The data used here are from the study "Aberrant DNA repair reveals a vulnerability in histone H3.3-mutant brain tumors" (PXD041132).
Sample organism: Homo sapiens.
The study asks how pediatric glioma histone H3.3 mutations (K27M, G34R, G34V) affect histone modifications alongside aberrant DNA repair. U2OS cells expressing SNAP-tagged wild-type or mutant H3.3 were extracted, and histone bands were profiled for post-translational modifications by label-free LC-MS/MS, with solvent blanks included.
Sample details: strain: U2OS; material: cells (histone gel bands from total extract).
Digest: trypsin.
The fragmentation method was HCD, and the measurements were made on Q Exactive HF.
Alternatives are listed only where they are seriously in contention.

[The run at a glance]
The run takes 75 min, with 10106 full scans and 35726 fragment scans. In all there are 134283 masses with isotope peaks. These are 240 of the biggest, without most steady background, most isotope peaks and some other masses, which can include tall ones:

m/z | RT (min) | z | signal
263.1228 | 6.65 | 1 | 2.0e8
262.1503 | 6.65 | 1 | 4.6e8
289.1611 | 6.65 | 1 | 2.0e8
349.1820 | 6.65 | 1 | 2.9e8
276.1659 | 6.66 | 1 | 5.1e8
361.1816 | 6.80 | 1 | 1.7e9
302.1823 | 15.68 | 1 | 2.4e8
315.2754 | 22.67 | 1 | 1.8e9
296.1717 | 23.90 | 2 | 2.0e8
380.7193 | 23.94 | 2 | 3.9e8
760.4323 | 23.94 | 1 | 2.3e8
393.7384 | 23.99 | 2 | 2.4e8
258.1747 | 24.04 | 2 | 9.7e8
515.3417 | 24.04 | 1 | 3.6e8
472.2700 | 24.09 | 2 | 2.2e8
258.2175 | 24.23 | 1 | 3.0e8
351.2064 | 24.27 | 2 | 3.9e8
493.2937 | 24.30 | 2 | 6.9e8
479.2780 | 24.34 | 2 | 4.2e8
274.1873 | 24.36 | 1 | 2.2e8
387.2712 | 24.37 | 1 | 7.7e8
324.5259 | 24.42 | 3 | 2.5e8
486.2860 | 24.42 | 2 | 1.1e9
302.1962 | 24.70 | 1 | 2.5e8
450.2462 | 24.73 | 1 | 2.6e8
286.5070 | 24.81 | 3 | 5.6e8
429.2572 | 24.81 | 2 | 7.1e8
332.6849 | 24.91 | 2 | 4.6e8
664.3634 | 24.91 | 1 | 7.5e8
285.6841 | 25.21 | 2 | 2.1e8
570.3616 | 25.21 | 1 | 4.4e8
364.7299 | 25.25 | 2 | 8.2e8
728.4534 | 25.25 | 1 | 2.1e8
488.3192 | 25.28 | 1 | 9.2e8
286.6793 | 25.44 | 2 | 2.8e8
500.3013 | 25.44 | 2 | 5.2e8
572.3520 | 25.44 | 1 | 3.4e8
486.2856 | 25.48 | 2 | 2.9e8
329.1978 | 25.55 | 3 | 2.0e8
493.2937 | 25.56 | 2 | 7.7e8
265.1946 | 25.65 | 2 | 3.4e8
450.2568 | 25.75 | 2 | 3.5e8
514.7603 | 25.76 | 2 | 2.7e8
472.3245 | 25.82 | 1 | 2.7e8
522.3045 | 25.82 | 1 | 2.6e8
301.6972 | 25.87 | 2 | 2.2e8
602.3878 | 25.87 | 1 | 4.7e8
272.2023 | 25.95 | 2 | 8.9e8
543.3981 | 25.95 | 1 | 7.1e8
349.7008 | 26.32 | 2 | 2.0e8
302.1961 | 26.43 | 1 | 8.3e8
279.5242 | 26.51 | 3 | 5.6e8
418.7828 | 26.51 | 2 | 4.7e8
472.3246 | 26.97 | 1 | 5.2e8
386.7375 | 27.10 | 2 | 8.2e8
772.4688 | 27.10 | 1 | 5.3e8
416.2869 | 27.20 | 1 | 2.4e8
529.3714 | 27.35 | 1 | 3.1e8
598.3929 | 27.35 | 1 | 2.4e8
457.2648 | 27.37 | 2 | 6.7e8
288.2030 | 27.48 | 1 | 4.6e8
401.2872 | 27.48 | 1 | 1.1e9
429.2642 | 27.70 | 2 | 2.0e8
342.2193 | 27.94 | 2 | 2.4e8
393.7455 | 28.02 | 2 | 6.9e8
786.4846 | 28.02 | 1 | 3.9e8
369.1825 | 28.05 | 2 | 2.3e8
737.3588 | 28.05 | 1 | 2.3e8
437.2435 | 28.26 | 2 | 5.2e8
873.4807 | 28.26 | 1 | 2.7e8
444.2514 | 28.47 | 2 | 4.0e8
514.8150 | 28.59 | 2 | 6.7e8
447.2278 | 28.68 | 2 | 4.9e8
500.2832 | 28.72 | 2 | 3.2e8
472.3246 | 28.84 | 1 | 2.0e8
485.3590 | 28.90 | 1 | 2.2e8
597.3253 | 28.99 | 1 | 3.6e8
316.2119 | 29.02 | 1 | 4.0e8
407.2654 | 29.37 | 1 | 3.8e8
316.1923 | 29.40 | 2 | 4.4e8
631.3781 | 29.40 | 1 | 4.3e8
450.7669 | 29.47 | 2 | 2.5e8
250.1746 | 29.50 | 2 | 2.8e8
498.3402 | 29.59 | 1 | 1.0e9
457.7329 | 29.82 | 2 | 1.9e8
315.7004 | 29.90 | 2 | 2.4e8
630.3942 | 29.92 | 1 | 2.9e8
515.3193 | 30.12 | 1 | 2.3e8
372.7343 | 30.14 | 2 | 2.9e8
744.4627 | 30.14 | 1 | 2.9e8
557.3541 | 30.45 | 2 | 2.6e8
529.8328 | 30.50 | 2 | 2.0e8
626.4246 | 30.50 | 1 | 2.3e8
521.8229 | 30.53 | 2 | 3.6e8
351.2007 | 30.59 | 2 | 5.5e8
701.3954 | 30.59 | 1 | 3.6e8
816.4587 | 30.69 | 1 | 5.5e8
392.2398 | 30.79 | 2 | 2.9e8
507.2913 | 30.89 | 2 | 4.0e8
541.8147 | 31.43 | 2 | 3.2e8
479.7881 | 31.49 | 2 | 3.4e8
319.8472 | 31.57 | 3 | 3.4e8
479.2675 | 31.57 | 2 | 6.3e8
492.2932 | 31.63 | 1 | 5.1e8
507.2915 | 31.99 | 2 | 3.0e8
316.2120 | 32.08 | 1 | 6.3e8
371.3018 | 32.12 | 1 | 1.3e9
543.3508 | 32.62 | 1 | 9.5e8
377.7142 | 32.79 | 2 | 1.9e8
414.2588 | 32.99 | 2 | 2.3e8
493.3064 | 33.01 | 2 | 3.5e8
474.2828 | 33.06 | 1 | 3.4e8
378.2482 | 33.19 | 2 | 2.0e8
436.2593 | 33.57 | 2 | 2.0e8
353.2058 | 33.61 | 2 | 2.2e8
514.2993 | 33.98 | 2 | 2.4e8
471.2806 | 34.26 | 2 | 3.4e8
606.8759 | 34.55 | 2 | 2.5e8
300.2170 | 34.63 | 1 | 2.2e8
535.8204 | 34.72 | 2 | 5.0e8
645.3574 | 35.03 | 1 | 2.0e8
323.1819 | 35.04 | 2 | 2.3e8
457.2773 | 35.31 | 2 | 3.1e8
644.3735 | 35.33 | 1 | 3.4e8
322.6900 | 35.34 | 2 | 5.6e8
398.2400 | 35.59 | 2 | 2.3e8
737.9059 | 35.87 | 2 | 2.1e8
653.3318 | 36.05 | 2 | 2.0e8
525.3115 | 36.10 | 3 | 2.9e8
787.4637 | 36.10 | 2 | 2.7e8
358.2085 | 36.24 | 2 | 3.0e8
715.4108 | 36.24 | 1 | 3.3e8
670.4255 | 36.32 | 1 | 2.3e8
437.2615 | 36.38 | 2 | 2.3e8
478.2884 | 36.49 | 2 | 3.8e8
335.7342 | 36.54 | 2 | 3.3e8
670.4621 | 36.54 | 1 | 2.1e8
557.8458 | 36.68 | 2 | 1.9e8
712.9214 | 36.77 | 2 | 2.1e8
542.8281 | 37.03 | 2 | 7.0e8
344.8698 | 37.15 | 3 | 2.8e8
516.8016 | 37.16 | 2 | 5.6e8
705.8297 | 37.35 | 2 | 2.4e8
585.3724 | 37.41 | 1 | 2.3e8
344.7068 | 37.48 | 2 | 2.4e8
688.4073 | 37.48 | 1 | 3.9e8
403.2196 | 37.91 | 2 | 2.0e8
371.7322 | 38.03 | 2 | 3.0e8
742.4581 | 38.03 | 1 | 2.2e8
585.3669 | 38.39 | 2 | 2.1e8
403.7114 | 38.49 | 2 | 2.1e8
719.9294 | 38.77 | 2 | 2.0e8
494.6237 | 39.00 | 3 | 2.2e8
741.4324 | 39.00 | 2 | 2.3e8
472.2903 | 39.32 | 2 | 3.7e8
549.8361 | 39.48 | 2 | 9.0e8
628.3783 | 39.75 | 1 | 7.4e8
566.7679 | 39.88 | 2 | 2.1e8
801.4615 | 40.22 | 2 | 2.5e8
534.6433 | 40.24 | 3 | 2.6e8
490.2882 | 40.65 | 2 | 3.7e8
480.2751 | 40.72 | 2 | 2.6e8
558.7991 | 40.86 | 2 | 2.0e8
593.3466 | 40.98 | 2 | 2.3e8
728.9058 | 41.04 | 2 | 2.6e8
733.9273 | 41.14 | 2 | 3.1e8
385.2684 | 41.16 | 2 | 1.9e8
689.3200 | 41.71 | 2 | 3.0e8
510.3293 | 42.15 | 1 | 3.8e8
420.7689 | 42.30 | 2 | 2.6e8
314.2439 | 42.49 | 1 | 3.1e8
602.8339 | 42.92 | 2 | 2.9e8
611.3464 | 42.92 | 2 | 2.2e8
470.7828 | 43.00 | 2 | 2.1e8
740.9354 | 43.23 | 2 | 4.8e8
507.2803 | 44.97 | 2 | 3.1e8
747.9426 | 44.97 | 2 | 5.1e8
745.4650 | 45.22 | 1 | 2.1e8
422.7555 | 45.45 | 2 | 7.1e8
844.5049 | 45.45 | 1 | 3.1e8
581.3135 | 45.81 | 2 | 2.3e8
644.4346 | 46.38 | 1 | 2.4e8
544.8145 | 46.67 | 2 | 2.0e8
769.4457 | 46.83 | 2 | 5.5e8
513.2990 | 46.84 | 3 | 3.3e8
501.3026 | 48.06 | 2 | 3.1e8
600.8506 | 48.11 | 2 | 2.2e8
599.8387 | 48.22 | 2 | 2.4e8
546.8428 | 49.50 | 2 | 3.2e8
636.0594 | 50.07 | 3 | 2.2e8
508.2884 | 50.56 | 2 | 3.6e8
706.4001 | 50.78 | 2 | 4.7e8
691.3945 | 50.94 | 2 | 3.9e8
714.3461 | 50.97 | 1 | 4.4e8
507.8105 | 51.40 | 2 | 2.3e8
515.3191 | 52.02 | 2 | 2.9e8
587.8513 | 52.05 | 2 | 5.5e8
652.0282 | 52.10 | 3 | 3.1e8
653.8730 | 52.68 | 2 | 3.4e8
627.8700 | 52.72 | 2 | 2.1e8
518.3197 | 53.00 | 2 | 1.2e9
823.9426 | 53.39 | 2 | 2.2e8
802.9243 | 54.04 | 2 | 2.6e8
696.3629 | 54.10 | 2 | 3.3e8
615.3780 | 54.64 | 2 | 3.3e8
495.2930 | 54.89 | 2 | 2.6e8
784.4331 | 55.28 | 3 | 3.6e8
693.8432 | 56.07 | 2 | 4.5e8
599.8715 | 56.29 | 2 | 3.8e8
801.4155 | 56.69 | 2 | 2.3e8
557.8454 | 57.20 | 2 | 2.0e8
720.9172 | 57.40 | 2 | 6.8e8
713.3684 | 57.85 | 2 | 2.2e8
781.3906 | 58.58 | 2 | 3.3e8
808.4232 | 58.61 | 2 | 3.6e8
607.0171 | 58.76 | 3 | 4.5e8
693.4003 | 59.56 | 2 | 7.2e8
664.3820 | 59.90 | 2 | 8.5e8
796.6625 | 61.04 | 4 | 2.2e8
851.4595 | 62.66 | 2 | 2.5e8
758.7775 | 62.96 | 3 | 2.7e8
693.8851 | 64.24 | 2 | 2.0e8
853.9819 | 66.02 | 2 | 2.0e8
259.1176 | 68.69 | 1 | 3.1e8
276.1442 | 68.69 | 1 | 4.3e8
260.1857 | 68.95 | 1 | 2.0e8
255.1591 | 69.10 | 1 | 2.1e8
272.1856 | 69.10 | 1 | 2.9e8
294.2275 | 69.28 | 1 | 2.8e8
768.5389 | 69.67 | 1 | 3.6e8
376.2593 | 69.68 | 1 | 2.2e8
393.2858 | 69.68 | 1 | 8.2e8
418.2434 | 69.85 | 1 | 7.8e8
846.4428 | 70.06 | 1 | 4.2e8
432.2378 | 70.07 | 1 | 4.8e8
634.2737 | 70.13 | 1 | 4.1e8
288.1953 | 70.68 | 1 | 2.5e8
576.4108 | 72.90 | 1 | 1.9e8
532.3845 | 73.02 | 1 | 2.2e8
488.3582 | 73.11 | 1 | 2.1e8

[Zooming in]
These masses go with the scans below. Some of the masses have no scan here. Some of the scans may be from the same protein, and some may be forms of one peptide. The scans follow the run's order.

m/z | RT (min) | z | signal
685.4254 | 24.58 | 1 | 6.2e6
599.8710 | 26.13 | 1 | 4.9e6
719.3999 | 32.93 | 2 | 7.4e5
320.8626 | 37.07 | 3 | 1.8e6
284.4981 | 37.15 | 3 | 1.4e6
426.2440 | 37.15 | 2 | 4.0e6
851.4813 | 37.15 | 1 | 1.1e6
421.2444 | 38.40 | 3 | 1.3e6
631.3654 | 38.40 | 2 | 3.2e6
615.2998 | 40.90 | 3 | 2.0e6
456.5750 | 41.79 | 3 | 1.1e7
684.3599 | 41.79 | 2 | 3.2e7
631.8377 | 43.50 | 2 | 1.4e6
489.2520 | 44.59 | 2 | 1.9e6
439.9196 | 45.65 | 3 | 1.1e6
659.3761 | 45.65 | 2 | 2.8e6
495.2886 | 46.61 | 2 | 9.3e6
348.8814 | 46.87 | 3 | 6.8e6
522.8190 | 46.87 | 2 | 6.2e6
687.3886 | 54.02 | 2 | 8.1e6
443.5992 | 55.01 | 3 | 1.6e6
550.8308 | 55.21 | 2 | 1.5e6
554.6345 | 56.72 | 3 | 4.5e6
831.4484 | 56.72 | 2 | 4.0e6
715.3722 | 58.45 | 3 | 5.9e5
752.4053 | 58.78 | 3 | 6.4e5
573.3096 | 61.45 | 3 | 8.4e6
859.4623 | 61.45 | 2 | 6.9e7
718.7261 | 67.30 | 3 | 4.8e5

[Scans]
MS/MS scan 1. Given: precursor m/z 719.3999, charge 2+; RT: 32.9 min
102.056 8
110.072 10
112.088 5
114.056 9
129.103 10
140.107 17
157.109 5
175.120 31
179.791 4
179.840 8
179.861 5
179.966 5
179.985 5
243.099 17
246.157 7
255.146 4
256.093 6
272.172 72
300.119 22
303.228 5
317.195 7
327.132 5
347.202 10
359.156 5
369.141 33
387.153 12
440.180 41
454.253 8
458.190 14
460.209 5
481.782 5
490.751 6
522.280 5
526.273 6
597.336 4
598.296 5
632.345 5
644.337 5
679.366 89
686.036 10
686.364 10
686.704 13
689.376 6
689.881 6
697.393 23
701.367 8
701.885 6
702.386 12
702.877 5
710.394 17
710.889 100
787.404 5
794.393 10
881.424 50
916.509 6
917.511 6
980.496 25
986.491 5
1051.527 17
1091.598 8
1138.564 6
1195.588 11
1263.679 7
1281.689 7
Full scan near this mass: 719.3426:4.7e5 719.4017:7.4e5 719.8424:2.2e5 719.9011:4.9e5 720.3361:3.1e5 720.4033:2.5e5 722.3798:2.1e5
Peak identities:
* 175.120 = y1 +R
* 246.157 = y2 +A
* 347.202 = y3 +T
* 917.511 = y8
* 1281.689 = y11 +LNH
* 481.782 = b8++
* 1091.598 = b9 +E
* 1263.679 = b11 +TA
* 632.345 = b11++
* 157.109 = y1-H2O
* 710.394 = precursor-H2O++
* 710.889 = precursor-NH3++
* 102.056 = E immonium
* 110.072 = H immonium
* 112.088 = R-NH3 immonium
Peptide: RLNHSVAK(+56.03)ETAR, likely
From: SNARE-associated protein Snapin (SNAPIN, O95295), if the peptide is right

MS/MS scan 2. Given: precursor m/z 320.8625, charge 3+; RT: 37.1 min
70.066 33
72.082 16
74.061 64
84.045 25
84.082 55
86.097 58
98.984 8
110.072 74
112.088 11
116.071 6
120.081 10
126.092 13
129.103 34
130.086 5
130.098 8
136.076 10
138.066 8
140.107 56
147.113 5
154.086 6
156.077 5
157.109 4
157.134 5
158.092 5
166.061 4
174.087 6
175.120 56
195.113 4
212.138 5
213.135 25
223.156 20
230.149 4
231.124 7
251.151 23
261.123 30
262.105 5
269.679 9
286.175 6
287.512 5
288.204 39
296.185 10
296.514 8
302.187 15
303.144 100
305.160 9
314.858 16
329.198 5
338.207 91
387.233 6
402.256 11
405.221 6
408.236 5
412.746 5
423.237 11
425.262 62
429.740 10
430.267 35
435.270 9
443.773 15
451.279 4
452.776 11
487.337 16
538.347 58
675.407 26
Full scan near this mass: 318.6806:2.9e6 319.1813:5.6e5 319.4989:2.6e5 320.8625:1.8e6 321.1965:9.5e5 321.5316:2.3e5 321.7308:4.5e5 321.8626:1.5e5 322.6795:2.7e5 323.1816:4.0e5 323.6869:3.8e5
Peak identities:
* 175.120 = y1 +R
* 288.204 = y2 +L
* 425.262 = y3 +H
* 213.135 = y3++
* 538.347 = y4 +L
* 269.679 = y4++
* 675.407 = y5 +H
* 338.207 = y5++
* 430.267 = y6++ +K(+56.03)
* 286.175 = b2 +TK(+56.03)
* 423.237 = b3 +H
* 157.109 = y1-H2O
* 158.092 = y1-NH3
* 408.236 = y3-NH3
* 405.221 = b3-H2O
* 74.061 = a1
* 314.858 = precursor-H2O+++
* 223.156 = int(HL-CO)
* 251.151 = int(HL)
* 435.270 = int(K(+56.03)HL)
* 86.097 = L/I immonium
* 110.072 = H immonium
* 112.088 = R-NH3 immonium
Peptide: TK(+56.03)HLHLR, probable
From: Leukotriene A-4 hydrolase (LTA4H, P09960)

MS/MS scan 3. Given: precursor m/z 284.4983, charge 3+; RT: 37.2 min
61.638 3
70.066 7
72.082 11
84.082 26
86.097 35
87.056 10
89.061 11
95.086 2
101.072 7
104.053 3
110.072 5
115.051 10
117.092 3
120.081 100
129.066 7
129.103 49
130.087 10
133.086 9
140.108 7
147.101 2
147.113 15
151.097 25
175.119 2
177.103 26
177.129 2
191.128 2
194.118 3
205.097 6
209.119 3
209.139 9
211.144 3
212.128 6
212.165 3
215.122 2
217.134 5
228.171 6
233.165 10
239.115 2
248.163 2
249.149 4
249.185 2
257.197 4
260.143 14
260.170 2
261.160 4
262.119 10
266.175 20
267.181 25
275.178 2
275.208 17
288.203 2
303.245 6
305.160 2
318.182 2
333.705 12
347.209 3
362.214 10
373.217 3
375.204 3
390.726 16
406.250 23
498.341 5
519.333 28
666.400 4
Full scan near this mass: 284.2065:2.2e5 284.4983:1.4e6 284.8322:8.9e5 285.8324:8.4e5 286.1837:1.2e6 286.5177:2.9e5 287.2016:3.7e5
Peak identities:
* 147.113 = y1 +K
* 275.208 = y2 +K
* 406.250 = y3 +M
* 519.333 = y4 +L
* 260.170 = y4++
* 666.400 = y5 +F
* 333.705 = y5++
* 362.214 = y6++ +G
* 390.726 = y7++ +G
* 129.066 = b2 +AG
* 129.103 = y1-H2O
* 130.087 = y1-NH3
* 257.197 = y2-H2O
* 101.072 = a2
* 87.056 = int(GG-CO)
* 115.051 = int(GG)
* 177.103 = int(GF-CO)
* 205.097 = int(GF)
* 233.165 = int(FL-CO)
* 260.143 = int(MK)
* 261.160 = int(FL)
* 262.119 = int(GGF)
* 318.182 = int(GFL)
* 375.204 = int(GGFL)
* 84.082 = K-NH3 immonium
* 86.097 = L/I immonium
* 104.053 = M immonium
* 120.081 = F immonium
Peptide: AGGFLMKK, confident
From: Phosphoglycerate kinase 1 (PGK1, P00558)

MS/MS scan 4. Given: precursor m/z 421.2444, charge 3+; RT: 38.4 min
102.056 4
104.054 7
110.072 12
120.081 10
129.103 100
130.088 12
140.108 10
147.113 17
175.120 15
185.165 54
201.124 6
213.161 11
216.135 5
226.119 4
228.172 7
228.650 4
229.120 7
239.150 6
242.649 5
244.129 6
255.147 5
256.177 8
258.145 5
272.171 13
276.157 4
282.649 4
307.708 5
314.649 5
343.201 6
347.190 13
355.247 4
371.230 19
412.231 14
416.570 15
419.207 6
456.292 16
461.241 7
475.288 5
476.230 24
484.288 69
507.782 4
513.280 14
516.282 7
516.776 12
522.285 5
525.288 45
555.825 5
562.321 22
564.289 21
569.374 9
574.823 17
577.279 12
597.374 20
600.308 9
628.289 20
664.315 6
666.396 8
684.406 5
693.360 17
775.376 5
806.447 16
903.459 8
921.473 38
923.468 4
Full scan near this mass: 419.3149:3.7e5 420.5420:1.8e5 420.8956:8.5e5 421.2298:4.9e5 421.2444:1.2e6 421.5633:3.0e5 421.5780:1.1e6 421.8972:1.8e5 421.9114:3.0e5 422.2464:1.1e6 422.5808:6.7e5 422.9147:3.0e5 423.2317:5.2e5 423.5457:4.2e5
Peak identities:
* 147.113 = y1 +K
* 276.157 = y2 +E
* 347.190 = y3 +A
* 475.288 = y4 +K
* 562.321 = y5 +S
* 693.360 = y6 +M
* 806.447 = y7 +L
* 921.473 = y8 +D
* 461.241 = y8++
* 525.288 = y9++ +K
* 574.823 = y10++ +V
* 213.161 = b2 +IV
* 129.103 = y1-H2O
* 130.088 = y1-NH3
* 258.145 = y2-H2O
* 903.459 = y8-H2O
* 516.282 = y9-H2O++
* 516.776 = y9-NH3++
* 185.165 = a2
* 343.201 = int(VKD)
* 102.056 = E immonium
* 104.054 = M immonium
Peptide: IVKDLMSKAEK, confident
From: Phosphoglycerate kinase 1 (PGK1, P00558)

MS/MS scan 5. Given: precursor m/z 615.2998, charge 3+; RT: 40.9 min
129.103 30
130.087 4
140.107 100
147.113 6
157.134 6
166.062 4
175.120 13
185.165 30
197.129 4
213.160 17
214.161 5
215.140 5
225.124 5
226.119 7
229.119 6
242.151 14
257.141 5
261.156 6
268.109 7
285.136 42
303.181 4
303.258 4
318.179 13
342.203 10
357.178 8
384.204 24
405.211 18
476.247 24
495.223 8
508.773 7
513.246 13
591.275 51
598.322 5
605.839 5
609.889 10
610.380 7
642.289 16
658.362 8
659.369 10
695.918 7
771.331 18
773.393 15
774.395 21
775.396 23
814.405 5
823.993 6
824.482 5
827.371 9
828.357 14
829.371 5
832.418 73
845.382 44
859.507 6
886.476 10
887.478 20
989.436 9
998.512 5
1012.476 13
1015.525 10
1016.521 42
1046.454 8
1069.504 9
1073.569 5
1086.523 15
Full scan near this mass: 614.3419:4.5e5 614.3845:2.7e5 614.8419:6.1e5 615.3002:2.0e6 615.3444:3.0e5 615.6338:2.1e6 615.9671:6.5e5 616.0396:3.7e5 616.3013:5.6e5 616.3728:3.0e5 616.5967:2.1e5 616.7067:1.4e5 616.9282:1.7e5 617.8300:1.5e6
Peak identities:
* 147.113 = y1 +K
* 261.156 = y2 +N
* 318.179 = y3 +G
* 405.211 = y4 +S
* 476.247 = y5 +A
* 591.275 = y6 +D
* 775.396 = y7 +K(+56.03)
* 832.418 = y8 +G
* 508.773 = y9++ +K(+56.03)
* 1073.569 = y10 +G
* 285.136 = b2 +FH
* 384.204 = b3 +V
* 513.246 = b4 +E
* 642.289 = b5 +E
* 771.331 = b6 +E
* 828.357 = b7 +G
* 1012.476 = b8 +K(+56.03)
* 1069.504 = b9 +G
* 129.103 = y1-H2O
* 130.087 = y1-NH3
* 814.405 = y8-H2O
* 257.141 = a2
* 229.119 = int(VE)
* 242.151 = int(GK(+56.03))
* 357.178 = int(GK(+56.03)D)
* 495.223 = int(HVEE)
Peptide: FHVEEEGK(+56.03)GK(+56.03)DASGNK, probable
From: Phosphoglycerate kinase 1 (PGK1, P00558)

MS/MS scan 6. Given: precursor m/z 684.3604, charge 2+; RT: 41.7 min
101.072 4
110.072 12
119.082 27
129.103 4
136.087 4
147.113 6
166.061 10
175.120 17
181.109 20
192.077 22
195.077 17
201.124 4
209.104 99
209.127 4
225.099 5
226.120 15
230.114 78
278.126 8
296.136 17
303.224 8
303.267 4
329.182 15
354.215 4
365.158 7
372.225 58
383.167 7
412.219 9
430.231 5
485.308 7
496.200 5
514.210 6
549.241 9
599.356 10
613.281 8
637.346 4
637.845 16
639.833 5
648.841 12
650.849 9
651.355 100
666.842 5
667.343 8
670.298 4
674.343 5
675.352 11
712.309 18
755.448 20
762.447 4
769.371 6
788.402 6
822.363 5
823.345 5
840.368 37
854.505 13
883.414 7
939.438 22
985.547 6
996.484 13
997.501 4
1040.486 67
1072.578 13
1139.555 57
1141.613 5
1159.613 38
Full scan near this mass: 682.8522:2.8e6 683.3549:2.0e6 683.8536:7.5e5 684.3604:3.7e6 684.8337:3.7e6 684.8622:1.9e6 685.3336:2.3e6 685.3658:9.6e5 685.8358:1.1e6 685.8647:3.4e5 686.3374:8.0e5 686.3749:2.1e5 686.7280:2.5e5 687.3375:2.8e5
Peak identities:
* 147.113 = y1 +K
* 372.225 = y3 +PQ
* 485.308 = y4 +L
* 599.356 = y5 +N
* 755.448 = y7 +GV
* 854.505 = y8 +V
* 985.547 = y9 +M
* 1072.578 = y10 +S
* 1159.613 = y11 +S
* 648.841 = y12++ +H
* 209.104 = b2 +AH
* 296.136 = b3 +S
* 383.167 = b4 +S
* 514.210 = b5 +M
* 613.281 = b6 +V
* 670.298 = b7 +G
* 769.371 = b8 +V
* 883.414 = b9 +N
* 996.484 = b10 +L
* 129.103 = y1-H2O
* 354.215 = y3-H2O
* 1141.613 = y11-H2O
* 639.833 = y12-H2O++
* 278.126 = b3-H2O
* 365.158 = b4-H2O
* 496.200 = b5-H2O
* 181.109 = a2
* 675.352 = precursor-H2O++
* 225.099 = int(HS)
* 226.120 = int(PQ)
* 101.072 = Q immonium
* 110.072 = H immonium
Peptide: AHSSMVGVNLPQK, confident
From: Phosphoglycerate kinase 1 (PGK1, P00558)
Another precursor seems to contribute: TQVTVQYMQDR, 2+, precursor 684.83. Ions: y1 175.120, b2 230.114, b3 329.182, b4 430.231, y5 712.309, y6 840.368, y7 939.438, y8 1040.486, y9 1139.555

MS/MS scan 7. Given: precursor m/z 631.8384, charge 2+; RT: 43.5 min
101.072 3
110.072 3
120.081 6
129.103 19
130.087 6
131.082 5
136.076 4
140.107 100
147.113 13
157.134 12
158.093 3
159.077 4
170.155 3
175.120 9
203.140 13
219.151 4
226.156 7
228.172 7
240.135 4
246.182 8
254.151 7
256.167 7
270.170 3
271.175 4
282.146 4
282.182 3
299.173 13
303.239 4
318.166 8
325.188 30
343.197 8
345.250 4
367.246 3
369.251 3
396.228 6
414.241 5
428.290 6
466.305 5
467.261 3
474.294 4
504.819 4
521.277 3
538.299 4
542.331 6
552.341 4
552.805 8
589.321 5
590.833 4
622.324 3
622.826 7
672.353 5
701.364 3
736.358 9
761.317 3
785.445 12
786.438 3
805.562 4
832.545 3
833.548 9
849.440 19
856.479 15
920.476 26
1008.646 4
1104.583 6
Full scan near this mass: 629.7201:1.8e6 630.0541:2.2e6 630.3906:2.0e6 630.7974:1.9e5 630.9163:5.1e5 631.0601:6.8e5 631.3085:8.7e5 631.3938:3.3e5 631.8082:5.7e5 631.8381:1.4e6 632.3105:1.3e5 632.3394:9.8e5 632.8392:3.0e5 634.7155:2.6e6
Peak identities:
* 147.113 = y1 +K
* 246.182 = y2 +V
* 345.250 = y3 +V
* 474.294 = y4 +E
* 589.321 = y5 +D
* 736.358 = y6 +M(+15.99)
* 849.440 = y7 +L
* 920.476 = y8 +A
* 552.805 = y9++ +K(+56.03)
* 159.077 = b2 +GT
* 343.197 = b3 +K(+56.03)
* 414.241 = b4 +A
* 129.103 = y1-H2O
* 130.087 = y1-NH3
* 228.172 = y2-H2O
* 785.445 = y7-CH4SO
* 856.479 = y8-CH4SO
* 325.188 = b3-H2O
* 396.228 = b4-H2O
* 131.082 = a2
* 622.826 = precursor-H2O++
* 369.251 = int(K(+56.03)AL)
Peptide: GTK(+56.03)ALM(+15.99)DEVVK, probable
From: Phosphoglycerate kinase 1 (PGK1, P00558)

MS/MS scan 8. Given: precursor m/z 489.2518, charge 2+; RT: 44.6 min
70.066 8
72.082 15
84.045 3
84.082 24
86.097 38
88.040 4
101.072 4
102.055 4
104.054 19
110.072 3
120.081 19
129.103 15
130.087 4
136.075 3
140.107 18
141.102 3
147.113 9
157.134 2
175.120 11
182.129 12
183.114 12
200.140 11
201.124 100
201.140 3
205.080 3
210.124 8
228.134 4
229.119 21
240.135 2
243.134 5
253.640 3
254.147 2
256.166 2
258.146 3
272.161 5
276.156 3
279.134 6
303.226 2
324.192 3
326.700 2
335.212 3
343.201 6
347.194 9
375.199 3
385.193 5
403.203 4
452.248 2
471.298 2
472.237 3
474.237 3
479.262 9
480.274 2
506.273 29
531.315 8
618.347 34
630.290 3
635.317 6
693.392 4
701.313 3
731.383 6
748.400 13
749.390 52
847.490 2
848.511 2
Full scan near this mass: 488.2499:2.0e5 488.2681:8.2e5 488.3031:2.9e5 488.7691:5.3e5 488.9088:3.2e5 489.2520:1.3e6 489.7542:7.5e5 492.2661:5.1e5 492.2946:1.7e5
Compared with scan 4, this peptide measures about 284.22 Da lighter. The peaks in common include that scan's y1, y2 and y3.
Peak identities:
* 147.113 = y1 +K
* 276.156 = y2 +E
* 347.194 = y3 +A
* 531.315 = y4 +K(+56.03)
* 618.347 = y5 +S
* 749.390 = y6 +M
* 375.199 = y6++
* 229.119 = b2 +DL
* 129.103 = y1-H2O
* 130.087 = y1-NH3
* 258.146 = y2-H2O
* 731.383 = y6-H2O
* 88.040 = a1
* 201.124 = a2
* 256.166 = int(K(+56.03)A)
* 272.161 = int(SK(+56.03))
* 343.201 = int(SK(+56.03)A)
* 385.193 = int(MSK(+56.03)-H2O)
* 403.203 = int(MSK(+56.03))
* 474.237 = int(MSK(+56.03)A)
* 84.045 = E-H2O immonium
* 84.082 = K-NH3 immonium
* 86.097 = L/I immonium
* 102.055 = E immonium
* 104.054 = M immonium
Peptide: DLMSK(+56.03)AEK, probable
From: Phosphoglycerate kinase 1 (PGK1, P00558)

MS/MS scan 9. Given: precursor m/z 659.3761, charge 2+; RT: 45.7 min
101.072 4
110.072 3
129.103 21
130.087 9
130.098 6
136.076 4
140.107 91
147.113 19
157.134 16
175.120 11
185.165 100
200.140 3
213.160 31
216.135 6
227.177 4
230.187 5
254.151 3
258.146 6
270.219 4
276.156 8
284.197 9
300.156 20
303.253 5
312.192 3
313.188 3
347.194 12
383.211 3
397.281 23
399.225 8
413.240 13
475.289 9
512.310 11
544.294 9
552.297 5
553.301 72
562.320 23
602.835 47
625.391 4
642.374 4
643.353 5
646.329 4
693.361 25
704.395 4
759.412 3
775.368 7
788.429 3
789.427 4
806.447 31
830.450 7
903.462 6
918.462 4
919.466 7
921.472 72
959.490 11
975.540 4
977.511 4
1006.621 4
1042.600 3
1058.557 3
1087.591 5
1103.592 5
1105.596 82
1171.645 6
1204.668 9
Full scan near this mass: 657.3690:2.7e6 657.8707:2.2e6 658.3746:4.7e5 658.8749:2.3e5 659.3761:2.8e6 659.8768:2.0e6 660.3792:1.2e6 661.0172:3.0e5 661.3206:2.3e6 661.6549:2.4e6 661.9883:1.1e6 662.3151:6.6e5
Relative to scan 4, this peptide measures about 56.03 Da heavier. Recurring here: that scan's y1, y2, y3, y4, y5, y6, y7 and y8. Moved by the same mass, divided by the ion's charge: scan 4's y9++ to 553.301, y10++ to 602.835.
Peak identities:
* 147.113 = y1 +K
* 276.156 = y2 +E
* 347.194 = y3 +A
* 475.289 = y4 +K
* 562.320 = y5 +S
* 693.361 = y6 +M
* 806.447 = y7 +L
* 921.472 = y8 +D
* 1105.596 = y9 +K(+56.03)
* 553.301 = y9++
* 1204.668 = y10 +V
* 602.835 = y10++
* 213.160 = b2 +IV
* 397.281 = b3 +K(+56.03)
* 512.310 = b4 +D
* 625.391 = b5 +L
* 1042.600 = b9
* 1171.645 = b10 +E
* 129.103 = y1-H2O
* 130.087 = y1-NH3
* 258.146 = y2-H2O
* 788.429 = y7-H2O
* 789.427 = y7-NH3
* 903.462 = y8-H2O
* 1087.591 = y9-H2O
* 544.294 = y9-H2O++
* 185.165 = a2
* 200.140 = int(KA)
* 216.135 = int(SK)
* 284.197 = int(VK(+56.03))
* 300.156 = int(K(+56.03)D)
* 399.225 = int(VK(+56.03)D)
* 413.240 = int(K(+56.03)DL)
Peptide: IVK(+56.03)DLMSKAEK, probable
From: Phosphoglycerate kinase 1 (PGK1, P00558)

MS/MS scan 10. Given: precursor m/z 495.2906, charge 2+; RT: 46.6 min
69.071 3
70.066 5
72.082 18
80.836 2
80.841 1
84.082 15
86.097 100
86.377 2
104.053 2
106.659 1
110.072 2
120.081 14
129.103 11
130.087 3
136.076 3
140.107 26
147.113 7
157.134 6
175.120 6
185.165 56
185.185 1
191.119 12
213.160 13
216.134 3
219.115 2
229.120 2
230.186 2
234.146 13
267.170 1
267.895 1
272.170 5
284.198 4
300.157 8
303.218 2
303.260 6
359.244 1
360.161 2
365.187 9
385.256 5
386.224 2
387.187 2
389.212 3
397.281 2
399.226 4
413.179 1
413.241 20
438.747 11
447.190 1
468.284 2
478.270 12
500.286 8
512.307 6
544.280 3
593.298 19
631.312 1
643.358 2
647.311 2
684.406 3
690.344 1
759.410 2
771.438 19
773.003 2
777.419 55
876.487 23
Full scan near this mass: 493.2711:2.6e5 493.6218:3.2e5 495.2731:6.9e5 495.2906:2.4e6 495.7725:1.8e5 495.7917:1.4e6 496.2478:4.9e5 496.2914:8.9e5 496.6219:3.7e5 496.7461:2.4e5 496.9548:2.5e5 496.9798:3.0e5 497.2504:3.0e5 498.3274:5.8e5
Against scan 9, this peptide measures about 328.17 Da lighter. The peaks in common include scan 9's b2, b3, b4 and y1. Moved by the same mass: that scan's y5 to 234.146 (y2 here), y6 to 365.187 (y3 here), y7 to 478.270 (y4 here), y8 to 593.298 (y5 here), y9 to 777.419 (y6 here).
Peak identities:
* 147.113 = y1 +K
* 234.146 = y2 +S
* 365.187 = y3 +M
* 478.270 = y4 +L
* 593.298 = y5 +D
* 777.419 = y6 +K(+56.03)
* 389.212 = y6++
* 876.487 = y7 +V
* 438.747 = y7++
* 213.160 = b2 +IV
* 397.281 = b3 +K(+56.03)
* 512.307 = b4 +D
* 129.103 = y1-H2O
* 130.087 = y1-NH3
* 216.134 = y2-H2O
* 759.410 = y6-H2O
* 185.165 = a2
* 229.120 = int(DL)
* 284.198 = int(VK(+56.03))
* 300.157 = int(K(+56.03)D)
* 360.161 = int(DLM)
* 399.226 = int(VK(+56.03)D)
* 413.241 = int(K(+56.03)DL)
* 447.190 = int(DLMS)
* 544.280 = int(K(+56.03)DLM)
* 72.082 = V immonium
* 84.082 = K-NH3 immonium
* 86.097 = L/I immonium
* 104.053 = M immonium
Peptide: IVK(+56.03)DLMSK, probable
From: Phosphoglycerate kinase 1 (PGK1, P00558)

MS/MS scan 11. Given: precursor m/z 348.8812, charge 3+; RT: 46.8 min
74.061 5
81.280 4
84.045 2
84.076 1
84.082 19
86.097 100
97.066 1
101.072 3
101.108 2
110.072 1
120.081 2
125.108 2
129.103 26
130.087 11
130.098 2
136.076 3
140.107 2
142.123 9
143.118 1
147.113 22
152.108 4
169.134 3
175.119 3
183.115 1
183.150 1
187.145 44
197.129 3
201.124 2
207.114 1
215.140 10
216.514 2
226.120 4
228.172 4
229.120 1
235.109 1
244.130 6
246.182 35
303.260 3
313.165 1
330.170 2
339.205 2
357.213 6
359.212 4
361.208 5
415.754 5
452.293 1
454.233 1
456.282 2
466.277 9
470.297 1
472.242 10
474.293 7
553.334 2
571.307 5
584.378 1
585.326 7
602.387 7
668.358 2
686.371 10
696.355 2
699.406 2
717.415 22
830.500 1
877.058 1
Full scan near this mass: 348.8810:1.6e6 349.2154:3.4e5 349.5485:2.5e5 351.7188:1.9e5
Peak identities:
* 147.113 = y1 +K
* 74.061 = y1++
* 246.182 = y2 +V
* 361.208 = y3 +D
* 474.293 = y4 +L
* 602.387 = y5 +K
* 717.415 = y6 +D
* 359.212 = y6++
* 830.500 = y7 +L
* 415.754 = y7++
* 466.277 = y8++ +T
* 215.140 = b2 +LT
* 129.103 = y1-H2O
* 130.087 = y1-NH3
* 228.172 = y2-H2O
* 456.282 = y4-H2O
* 584.378 = y5-H2O
* 699.406 = y6-H2O
* 197.129 = b2-H2O
* 553.334 = b5-H2O
* 187.145 = a2
* 201.124 = int(LD-CO)
* 229.120 = int(LD)
* 244.130 = int(DK)
* 357.213 = int(LDK)
* 470.297 = int(LDKL)
* 472.242 = int(DKLD)
* 84.082 = K-NH3 immonium
* 86.097 = L/I immonium
* 101.108 = K immonium
Peptide: LTLDKLDVK, confident
From: Phosphoglycerate kinase 1 (PGK1, P00558)

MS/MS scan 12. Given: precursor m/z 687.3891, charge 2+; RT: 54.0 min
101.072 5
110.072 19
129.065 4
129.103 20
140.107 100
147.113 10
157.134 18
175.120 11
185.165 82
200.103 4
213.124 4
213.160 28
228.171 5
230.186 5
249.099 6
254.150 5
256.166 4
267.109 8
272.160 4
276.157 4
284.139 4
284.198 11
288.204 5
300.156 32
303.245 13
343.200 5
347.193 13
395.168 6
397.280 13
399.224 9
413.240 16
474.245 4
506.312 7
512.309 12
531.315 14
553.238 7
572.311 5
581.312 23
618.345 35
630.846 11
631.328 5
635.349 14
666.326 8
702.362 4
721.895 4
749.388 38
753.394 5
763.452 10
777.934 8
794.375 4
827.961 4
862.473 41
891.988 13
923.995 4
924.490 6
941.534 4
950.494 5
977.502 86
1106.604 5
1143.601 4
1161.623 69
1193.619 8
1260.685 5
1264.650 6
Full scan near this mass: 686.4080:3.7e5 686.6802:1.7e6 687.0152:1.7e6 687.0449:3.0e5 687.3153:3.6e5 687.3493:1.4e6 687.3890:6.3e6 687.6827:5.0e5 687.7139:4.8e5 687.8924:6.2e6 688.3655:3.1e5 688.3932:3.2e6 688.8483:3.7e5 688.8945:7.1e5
Compared with scan 9, this peptide measures about 56.03 Da heavier. Recurring here: that scan's b2, b3, b4, y1, y2 and y3. Shifted by that mass: scan 9's y4 to 531.315, y5 to 618.345, y6 to 749.388, y7 to 862.473, y8 to 977.502.
Peak identities:
* 147.113 = y1 +K
* 276.157 = y2 +E
* 347.193 = y3 +A
* 531.315 = y4 +K(+56.03)
* 618.345 = y5 +S
* 749.388 = y6 +M
* 862.473 = y7 +L
* 977.502 = y8 +D
* 1161.623 = y9 +K(+56.03)
* 581.312 = y9++
* 1260.685 = y10 +V
* 630.846 = y10++
* 213.160 = b2 +IV
* 397.280 = b3 +K(+56.03)
* 512.309 = b4 +D
* 129.103 = y1-H2O
* 1143.601 = y9-H2O
* 572.311 = y9-H2O++
* 185.165 = a2
* 228.171 = int(K(+56.03)A-CO)
* 254.150 = int(SK(+56.03)-H2O)
* 256.166 = int(K(+56.03)A)
* 272.160 = int(SK(+56.03))
* 284.198 = int(VK(+56.03))
* 300.156 = int(K(+56.03)D)
* 343.200 = int(SK(+56.03)A)
* 399.224 = int(VK(+56.03)D)
* 413.240 = int(K(+56.03)DL)
Peptide: IVK(+56.03)DLMSK(+56.03)AEK, probable
From: Phosphoglycerate kinase 1 (PGK1, P00558)

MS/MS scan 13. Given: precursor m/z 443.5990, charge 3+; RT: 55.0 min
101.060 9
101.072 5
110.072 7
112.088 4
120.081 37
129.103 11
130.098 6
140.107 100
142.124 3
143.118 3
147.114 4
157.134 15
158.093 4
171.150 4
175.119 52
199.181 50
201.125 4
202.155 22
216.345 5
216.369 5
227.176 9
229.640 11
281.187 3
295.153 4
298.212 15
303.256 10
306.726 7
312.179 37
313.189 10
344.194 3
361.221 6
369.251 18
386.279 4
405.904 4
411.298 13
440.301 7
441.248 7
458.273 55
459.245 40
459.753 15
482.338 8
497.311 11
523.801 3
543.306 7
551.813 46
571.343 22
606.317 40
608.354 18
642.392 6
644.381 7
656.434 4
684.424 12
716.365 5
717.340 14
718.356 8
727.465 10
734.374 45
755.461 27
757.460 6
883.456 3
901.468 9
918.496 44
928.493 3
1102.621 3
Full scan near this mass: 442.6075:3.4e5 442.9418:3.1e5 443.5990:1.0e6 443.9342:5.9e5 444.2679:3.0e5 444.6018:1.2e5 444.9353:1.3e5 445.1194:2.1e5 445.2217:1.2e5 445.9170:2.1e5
Peak identities:
* 175.119 = y1 +R
* 312.179 = y2 +H
* 459.245 = y3 +F
* 606.317 = y4 +F
* 734.374 = y5 +Q
* 918.496 = y6 +K(+56.03)
* 459.753 = y6++
* 1102.621 = y7 +K(+56.03)
* 551.813 = y7++
* 608.354 = y8++ +L
* 405.904 = y8+++
* 227.176 = b2 +LL
* 411.298 = b3 +K(+56.03)
* 298.212 = b4++ +K(+56.03)
* 158.093 = y1-NH3
* 295.153 = y2-NH3
* 901.468 = y6-NH3
* 199.181 = a2
* 313.189 = int(K(+56.03)Q)
* 369.251 = int(K(+56.03)K(+56.03))
* 482.338 = int(LK(+56.03)K(+56.03))
* 497.311 = int(K(+56.03)K(+56.03)Q)
* 644.381 = int(K(+56.03)K(+56.03)QF)
* 101.072 = Q immonium
* 110.072 = H immonium
* 112.088 = R-NH3 immonium
* 120.081 = F immonium
Peptide: LLK(+56.03)K(+56.03)QFFHR, probable
From: Translocation protein SEC62 (SEC62, Q99442)

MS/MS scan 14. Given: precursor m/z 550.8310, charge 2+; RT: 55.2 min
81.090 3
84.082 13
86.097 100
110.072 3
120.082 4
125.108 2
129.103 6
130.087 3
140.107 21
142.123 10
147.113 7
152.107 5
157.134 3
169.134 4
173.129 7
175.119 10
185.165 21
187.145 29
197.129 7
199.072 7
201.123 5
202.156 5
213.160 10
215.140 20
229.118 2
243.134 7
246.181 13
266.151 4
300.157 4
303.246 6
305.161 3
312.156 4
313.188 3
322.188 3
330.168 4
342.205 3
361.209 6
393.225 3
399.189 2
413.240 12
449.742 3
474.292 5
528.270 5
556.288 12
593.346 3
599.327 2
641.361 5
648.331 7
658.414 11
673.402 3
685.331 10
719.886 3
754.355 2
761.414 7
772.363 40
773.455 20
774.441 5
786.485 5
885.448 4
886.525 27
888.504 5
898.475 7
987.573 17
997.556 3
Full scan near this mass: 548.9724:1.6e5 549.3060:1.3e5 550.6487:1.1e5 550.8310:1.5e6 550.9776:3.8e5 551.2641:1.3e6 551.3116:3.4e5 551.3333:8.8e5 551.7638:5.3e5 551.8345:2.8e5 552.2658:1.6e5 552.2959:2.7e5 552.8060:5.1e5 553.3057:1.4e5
Compared with scan 11, this peptide measures about 56.03 Da heavier. Recurring here: that scan's b2, y1, y2, y3 and y4. Shifted by that mass: scan 11's y5 to 658.414, y7 to 886.525.
Peak identities:
* 147.113 = y1 +K
* 246.181 = y2 +V
* 361.209 = y3 +D
* 474.292 = y4 +L
* 658.414 = y5 +K(+56.03)
* 886.525 = y7 +LD
* 987.573 = y8 +T
* 215.140 = b2 +LT
* 129.103 = y1-H2O
* 130.087 = y1-NH3
* 197.129 = b2-H2O
* 187.145 = a2
* 201.123 = int(LD-CO)
* 229.118 = int(LD)
* 300.157 = int(DK(+56.03))
* 312.156 = int(TLD-H2O)
* 330.168 = int(TLD)
* 413.240 = int(LDK(+56.03))
* 528.270 = int(DK(+56.03)LD)
* 84.082 = K-NH3 immonium
* 86.097 = L/I immonium
Peptide: LTLDK(+56.03)LDVK, probable
From: Phosphoglycerate kinase 1 (PGK1, P00558)

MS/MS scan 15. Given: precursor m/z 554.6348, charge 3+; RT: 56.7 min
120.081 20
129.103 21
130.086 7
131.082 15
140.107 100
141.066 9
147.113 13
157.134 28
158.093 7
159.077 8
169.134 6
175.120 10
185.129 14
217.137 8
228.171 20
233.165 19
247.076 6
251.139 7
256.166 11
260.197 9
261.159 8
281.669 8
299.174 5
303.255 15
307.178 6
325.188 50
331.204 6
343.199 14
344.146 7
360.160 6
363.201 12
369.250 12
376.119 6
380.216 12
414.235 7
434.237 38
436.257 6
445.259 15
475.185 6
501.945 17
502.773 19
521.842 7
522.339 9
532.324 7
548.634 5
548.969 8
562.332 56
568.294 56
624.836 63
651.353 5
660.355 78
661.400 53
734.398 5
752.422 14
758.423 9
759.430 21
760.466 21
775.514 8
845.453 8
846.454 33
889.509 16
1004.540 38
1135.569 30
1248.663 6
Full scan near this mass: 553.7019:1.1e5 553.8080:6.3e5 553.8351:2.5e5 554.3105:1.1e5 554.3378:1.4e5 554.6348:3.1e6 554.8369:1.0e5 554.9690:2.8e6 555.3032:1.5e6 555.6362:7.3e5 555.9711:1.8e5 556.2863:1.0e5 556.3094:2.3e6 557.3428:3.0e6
Against scan 7, the neutral mass is about 399.22 Da heavier. Shared peaks include that scan's b2, b3 and b4. Shifted by that mass, divided by the ion's charge: scan 7's y7 to 1248.663 (y11 here), y9++ to 752.422 (y13++ here).
Peak identities:
* 175.120 = y1 +R
* 363.201 = y3 +TS
* 434.237 = y4 +A
* 562.332 = y5 +K
* 281.669 = y5++
* 661.400 = y6 +V
* 331.204 = y6++
* 760.466 = y7 +V
* 889.509 = y8 +E
* 445.259 = y8++
* 1004.540 = y9 +D
* 502.773 = y9++
* 568.294 = y10++ +M
* 1248.663 = y11 +L
* 624.836 = y11++
* 660.355 = y12++ +A
* 752.422 = y13++ +K(+56.03)
* 501.945 = y13+++
* 159.077 = b2 +GT
* 343.199 = b3 +K(+56.03)
* 414.235 = b4 +A
* 158.093 = y1-NH3
* 436.257 = y8-H2O++
* 651.353 = y12-H2O++
* 141.066 = b2-H2O
* 325.188 = b3-H2O
* 131.082 = a2
* 548.634 = precursor-H2O+++
* 157.134 = int(AL-CO)
* 185.129 = int(AL)
* 228.171 = int(VK)
* 247.076 = int(MD)
* 256.166 = int(K(+56.03)A)
* 344.146 = int(DEV)
* 360.160 = int(LMD)
* 369.250 = int(K(+56.03)AL)
* 376.119 = int(MDE)
* 475.185 = int(MDEV)
* 548.969 = precursor-H2O+++ isotope
Peptide: GTK(+56.03)ALMDEVVKATSR, probable
From: Phosphoglycerate kinase 1 (PGK1, P00558)

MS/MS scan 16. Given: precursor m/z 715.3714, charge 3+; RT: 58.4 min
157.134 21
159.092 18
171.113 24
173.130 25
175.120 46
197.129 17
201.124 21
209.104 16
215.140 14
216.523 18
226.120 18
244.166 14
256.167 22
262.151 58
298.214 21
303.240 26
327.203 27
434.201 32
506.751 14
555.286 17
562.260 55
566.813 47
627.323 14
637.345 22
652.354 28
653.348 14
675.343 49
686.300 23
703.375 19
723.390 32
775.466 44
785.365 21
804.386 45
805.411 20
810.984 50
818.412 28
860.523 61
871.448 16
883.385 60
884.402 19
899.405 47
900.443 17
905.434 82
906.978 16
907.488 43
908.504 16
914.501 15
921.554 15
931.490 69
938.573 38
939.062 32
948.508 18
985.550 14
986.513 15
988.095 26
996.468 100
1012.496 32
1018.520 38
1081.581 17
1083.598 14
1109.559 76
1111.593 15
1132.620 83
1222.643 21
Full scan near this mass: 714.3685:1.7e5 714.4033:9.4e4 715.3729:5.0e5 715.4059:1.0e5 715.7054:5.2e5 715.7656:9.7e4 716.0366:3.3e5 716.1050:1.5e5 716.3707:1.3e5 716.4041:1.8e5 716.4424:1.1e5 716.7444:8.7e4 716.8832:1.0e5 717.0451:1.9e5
Peak identities:
* 652.354 = y6
* 723.390 = y7 +A
* 1132.620 = y10 +PQK(+56.03)
* 566.813 = y10++
* 209.104 = b2 +AH
* 686.300 = b7
* 785.365 = b8 +V
* 899.405 = b9 +N
* 1012.496 = b10 +L
* 506.751 = b10++
* 1109.559 = b11 +P
* 555.286 = b11++
* 1018.520 = y9-NH3
* 256.167 = int(VGV)
* 327.203 = int(VNL)
Peptide: AHSSM(+15.99)VGVNLPQK(+56.03)AGGFLMK, unlikely
From: Phosphoglycerate kinase 1 (PGK1, P00558), if the peptide is right

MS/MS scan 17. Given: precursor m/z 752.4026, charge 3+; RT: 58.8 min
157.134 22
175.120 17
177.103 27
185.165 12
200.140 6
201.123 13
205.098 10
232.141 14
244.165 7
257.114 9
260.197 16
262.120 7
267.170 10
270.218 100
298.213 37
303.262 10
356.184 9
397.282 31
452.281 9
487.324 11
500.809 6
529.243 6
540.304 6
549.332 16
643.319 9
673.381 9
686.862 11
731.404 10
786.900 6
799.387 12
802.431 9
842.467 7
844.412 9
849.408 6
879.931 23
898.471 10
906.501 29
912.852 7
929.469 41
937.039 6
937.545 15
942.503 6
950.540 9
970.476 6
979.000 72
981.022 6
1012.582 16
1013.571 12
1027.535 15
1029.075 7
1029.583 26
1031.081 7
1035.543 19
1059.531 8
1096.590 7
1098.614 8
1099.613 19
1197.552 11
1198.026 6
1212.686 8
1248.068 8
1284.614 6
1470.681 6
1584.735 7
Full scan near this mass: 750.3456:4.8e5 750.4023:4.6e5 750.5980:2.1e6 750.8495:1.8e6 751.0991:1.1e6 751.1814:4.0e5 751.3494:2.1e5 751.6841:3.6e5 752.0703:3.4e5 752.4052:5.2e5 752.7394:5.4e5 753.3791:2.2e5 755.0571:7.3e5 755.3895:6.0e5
Peak identities:
* 260.197 = y2 +LK
* 487.324 = y4 +NI
* 244.165 = y4++
* 673.381 = y6 +AD
* 802.431 = y7 +E
* 1059.531 = y9 +EQ
* 786.900 = y13++
* 844.412 = y14++ +D
* 879.931 = y15++ +A
* 929.469 = y16++ +V
* 979.000 = y17++ +V
* 1035.543 = y18++ +L
* 298.213 = b2 +K(+56.03)L
* 397.282 = b3 +V
* 1096.590 = b9
* 970.476 = y17-NH3++
* 950.540 = b8-NH3
* 157.134 = a1
* 270.218 = a2
Peptide: K(+56.03)LVVADREEVEQEADNILK picked at isotope +1, likely
From: Diphthine methyl ester synthase (DPH5, Q9H2P9), if the peptide is right

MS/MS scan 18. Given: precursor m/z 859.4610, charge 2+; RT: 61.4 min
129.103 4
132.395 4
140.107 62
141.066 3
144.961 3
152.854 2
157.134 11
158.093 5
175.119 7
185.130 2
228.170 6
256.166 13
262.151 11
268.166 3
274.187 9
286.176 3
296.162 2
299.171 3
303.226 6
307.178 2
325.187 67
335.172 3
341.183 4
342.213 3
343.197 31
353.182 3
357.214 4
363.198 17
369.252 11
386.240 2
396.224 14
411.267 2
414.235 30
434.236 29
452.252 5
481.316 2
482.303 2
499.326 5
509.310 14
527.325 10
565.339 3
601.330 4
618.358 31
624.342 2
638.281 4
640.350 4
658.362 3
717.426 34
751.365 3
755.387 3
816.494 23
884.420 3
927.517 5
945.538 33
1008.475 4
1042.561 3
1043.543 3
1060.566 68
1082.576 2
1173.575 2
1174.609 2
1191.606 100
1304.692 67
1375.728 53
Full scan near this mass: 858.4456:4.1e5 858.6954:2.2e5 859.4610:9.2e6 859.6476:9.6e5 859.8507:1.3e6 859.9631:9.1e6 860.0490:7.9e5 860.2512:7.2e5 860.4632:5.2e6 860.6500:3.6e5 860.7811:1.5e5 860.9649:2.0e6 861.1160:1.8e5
Relative to scan 15, the neutral mass is about 56.02 Da heavier. Shared peaks include that scan's b3, b4, y1, y3 and y4. Shifted by that mass: scan 15's y5 to 618.358, y6 to 717.426, y7 to 816.494, y8 to 945.538, y9 to 1060.566.
Peak identities:
* 175.119 = y1 +R
* 262.151 = y2 +S
* 363.198 = y3 +T
* 434.236 = y4 +A
* 618.358 = y5 +K(+56.03)
* 717.426 = y6 +V
* 816.494 = y7 +V
* 945.538 = y8 +E
* 1060.566 = y9 +D
* 1191.606 = y10 +M
* 1304.692 = y11 +L
* 1375.728 = y12 +A
* 343.197 = b3 +GTK(+56.03)
* 414.235 = b4 +A
* 527.325 = b5 +L
* 658.362 = b6 +M
* 158.093 = y1-NH3
* 601.330 = y5-NH3
* 1042.561 = y9-H2O
* 1043.543 = y9-NH3
* 141.066 = b2-H2O
* 325.187 = b3-H2O
* 396.224 = b4-H2O
* 509.310 = b5-H2O
* 640.350 = b6-H2O
* 884.420 = b8-H2O
* 386.240 = a4
* 499.326 = a5
* 157.134 = int(AL-CO)
* 185.130 = int(AL)
* 228.170 = int(K(+56.03)A-CO)
* 256.166 = int(K(+56.03)A)
* 268.166 = int(TK(+56.03)-H2O)
* 286.176 = int(TK(+56.03))
* 357.214 = int(TK(+56.03)A)
* 369.252 = int(K(+56.03)AL)
Peptide: GTK(+56.03)ALMDEVVK(+56.03)ATSR, probable
From: Phosphoglycerate kinase 1 (PGK1, P00558)

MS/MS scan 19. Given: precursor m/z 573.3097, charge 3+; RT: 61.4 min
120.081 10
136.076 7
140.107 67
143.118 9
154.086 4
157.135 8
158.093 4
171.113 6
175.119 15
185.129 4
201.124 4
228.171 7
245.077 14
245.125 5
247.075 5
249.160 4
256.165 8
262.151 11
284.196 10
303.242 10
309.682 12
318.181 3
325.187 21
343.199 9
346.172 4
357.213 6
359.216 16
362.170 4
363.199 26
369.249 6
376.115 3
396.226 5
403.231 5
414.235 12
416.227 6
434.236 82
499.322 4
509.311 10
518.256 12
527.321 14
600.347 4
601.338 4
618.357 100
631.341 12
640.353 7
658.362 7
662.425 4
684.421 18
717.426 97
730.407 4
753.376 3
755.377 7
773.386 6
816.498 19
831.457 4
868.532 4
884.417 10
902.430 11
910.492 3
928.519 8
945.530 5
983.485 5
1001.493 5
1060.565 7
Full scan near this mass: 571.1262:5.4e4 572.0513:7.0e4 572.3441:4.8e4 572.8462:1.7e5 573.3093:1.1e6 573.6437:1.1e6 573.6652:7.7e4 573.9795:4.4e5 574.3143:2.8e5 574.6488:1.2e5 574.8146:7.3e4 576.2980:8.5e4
The same neutral mass as scan 18, at another charge and at about the same time. Recurring here: scan 18's y2, y3, y4, y5, y6, y7, y8 and y9.
Peak identities:
* 175.119 = y1 +R
* 262.151 = y2 +S
* 363.199 = y3 +T
* 434.236 = y4 +A
* 618.357 = y5 +K(+56.03)
* 309.682 = y5++
* 717.426 = y6 +V
* 359.216 = y6++
* 816.498 = y7 +V
* 945.530 = y8 +E
* 1060.565 = y9 +D
* 343.199 = b3 +GTK(+56.03)
* 414.235 = b4 +A
* 527.321 = b5 +L
* 658.362 = b6 +M
* 773.386 = b7 +D
* 902.430 = b8 +E
* 1001.493 = b9 +V
* 158.093 = y1-NH3
* 245.125 = y2-NH3
* 346.172 = y3-NH3
* 416.227 = y4-H2O
* 600.347 = y5-H2O
* 928.519 = y8-NH3
* 325.187 = b3-H2O
* 396.226 = b4-H2O
* 509.311 = b5-H2O
* 640.353 = b6-H2O
* 755.377 = b7-H2O
* 884.417 = b8-H2O
* 983.485 = b9-H2O
* 499.322 = a5
* 157.135 = int(AL-CO)
* 185.129 = int(AL)
* 228.171 = int(K(+56.03)A-CO)
* 245.077 = int(DE)
* 247.075 = int(MD)
* 256.165 = int(K(+56.03)A)
* 284.196 = int(VK(+56.03))
* 357.213 = int(TK(+56.03)A)
* 369.249 = int(K(+56.03)AL)
* 376.115 = int(MDE)
Peptide: GTK(+56.03)ALMDEVVK(+56.03)ATSR, probable
From: Phosphoglycerate kinase 1 (PGK1, P00558)

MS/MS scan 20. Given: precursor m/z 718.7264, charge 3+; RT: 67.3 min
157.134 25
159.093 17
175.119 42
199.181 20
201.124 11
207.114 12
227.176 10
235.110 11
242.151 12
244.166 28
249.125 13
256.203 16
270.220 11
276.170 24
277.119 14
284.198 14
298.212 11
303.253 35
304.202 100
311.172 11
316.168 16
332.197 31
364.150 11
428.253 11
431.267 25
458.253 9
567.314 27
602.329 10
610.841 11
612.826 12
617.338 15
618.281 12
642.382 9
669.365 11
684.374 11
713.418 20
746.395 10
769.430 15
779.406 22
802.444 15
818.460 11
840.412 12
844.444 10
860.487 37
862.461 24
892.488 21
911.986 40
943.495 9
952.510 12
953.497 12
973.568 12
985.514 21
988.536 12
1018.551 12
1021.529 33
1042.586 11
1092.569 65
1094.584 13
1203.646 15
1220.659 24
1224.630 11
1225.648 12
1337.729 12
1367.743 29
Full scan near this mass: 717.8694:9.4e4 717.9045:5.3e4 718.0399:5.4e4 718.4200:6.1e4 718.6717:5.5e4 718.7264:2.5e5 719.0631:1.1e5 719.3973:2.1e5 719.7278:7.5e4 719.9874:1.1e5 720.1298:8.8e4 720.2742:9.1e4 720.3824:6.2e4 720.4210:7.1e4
Peak identities:
* 175.119 = y1 +R
* 276.170 = y2 +T
* 779.406 = y6
* 892.488 = y7 +L
* 1021.529 = y8 +E
* 1092.569 = y9 +A
* 1220.659 = y10 +K
* 610.841 = y10++
* 1367.743 = y11 +F
* 684.374 = y11++
* 769.430 = y13++ +GI
* 862.461 = y15++ +AD
* 911.986 = y16++ +V
* 985.514 = y17++ +F
* 332.197 = b2 +K(+56.03)F
* 431.267 = b3 +V
* 617.338 = b5 +AD
* 567.314 = b10++
* 1203.646 = y10-NH3
* 602.329 = y10-NH3++
* 157.134 = a1
* 304.202 = a2
* 249.125 = int(EF-CO)
* 277.119 = int(EF)
Peptide: K(+56.03)FVADGIFKAELNEFLTR, probable
From: Small ribosomal subunit protein uS3 (RPS3, P23396)

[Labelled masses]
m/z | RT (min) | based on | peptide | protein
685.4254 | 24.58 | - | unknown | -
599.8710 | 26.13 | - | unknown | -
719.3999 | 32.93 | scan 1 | RLNHSVAK(+56.03)ETAR (uncertain) | SNAPIN, if the peptide is right
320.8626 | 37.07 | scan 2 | TK(+56.03)HLHLR | LTA4H
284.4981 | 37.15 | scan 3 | AGGFLMKK | PGK1
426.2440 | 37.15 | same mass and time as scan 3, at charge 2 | AGGFLMKK | PGK1
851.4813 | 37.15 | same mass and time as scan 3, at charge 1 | AGGFLMKK | PGK1
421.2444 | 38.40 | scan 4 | IVKDLMSKAEK | PGK1
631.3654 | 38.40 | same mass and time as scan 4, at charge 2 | IVKDLMSKAEK | PGK1
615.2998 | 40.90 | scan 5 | FHVEEEGK(+56.03)GK(+56.03)DASGNK | PGK1
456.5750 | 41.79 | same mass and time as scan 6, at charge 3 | AHSSMVGVNLPQK | PGK1
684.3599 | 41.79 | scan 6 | AHSSMVGVNLPQK | PGK1
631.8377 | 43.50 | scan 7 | GTK(+56.03)ALM(+15.99)DEVVK | PGK1
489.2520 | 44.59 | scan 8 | DLMSK(+56.03)AEK | PGK1
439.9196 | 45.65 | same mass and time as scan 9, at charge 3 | IVK(+56.03)DLMSKAEK | PGK1
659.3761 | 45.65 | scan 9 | IVK(+56.03)DLMSKAEK | PGK1
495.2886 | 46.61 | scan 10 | IVK(+56.03)DLMSK | PGK1
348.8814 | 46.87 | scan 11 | LTLDKLDVK | PGK1
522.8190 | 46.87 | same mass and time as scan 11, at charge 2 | LTLDKLDVK | PGK1
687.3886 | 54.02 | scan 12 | IVK(+56.03)DLMSK(+56.03)AEK | PGK1
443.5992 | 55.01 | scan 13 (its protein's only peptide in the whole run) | LLK(+56.03)K(+56.03)QFFHR | SEC62 (rests on one peptide)
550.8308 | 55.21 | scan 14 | LTLDK(+56.03)LDVK | PGK1
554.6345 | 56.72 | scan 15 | GTK(+56.03)ALMDEVVKATSR | PGK1
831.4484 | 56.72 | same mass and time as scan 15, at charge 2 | GTK(+56.03)ALMDEVVKATSR | PGK1
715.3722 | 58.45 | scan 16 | AHSSM(+15.99)VGVNLPQK(+56.03)AGGFLMK (only a guess) | PGK1, if the peptide is right
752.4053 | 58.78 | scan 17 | K(+56.03)LVVADREEVEQEADNILK picked at isotope +1 (uncertain) | DPH5, if the peptide is right
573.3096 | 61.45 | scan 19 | GTK(+56.03)ALMDEVVK(+56.03)ATSR | PGK1
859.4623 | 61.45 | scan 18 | GTK(+56.03)ALMDEVVK(+56.03)ATSR | PGK1
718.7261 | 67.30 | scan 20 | K(+56.03)FVADGIFKAELNEFLTR | RPS3

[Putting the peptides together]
- Scans 3, 4, 5, 6, 7, 8, 9, 10, 11, 12, 14, 15, 18 and 19: 9 peptides of Phosphoglycerate kinase 1 (PGK1, P00558). These scans cover residues 7-15, 124-139, 172-192, 265-275 and 351-365 of its 417 residues. Scan 16 may belong here too.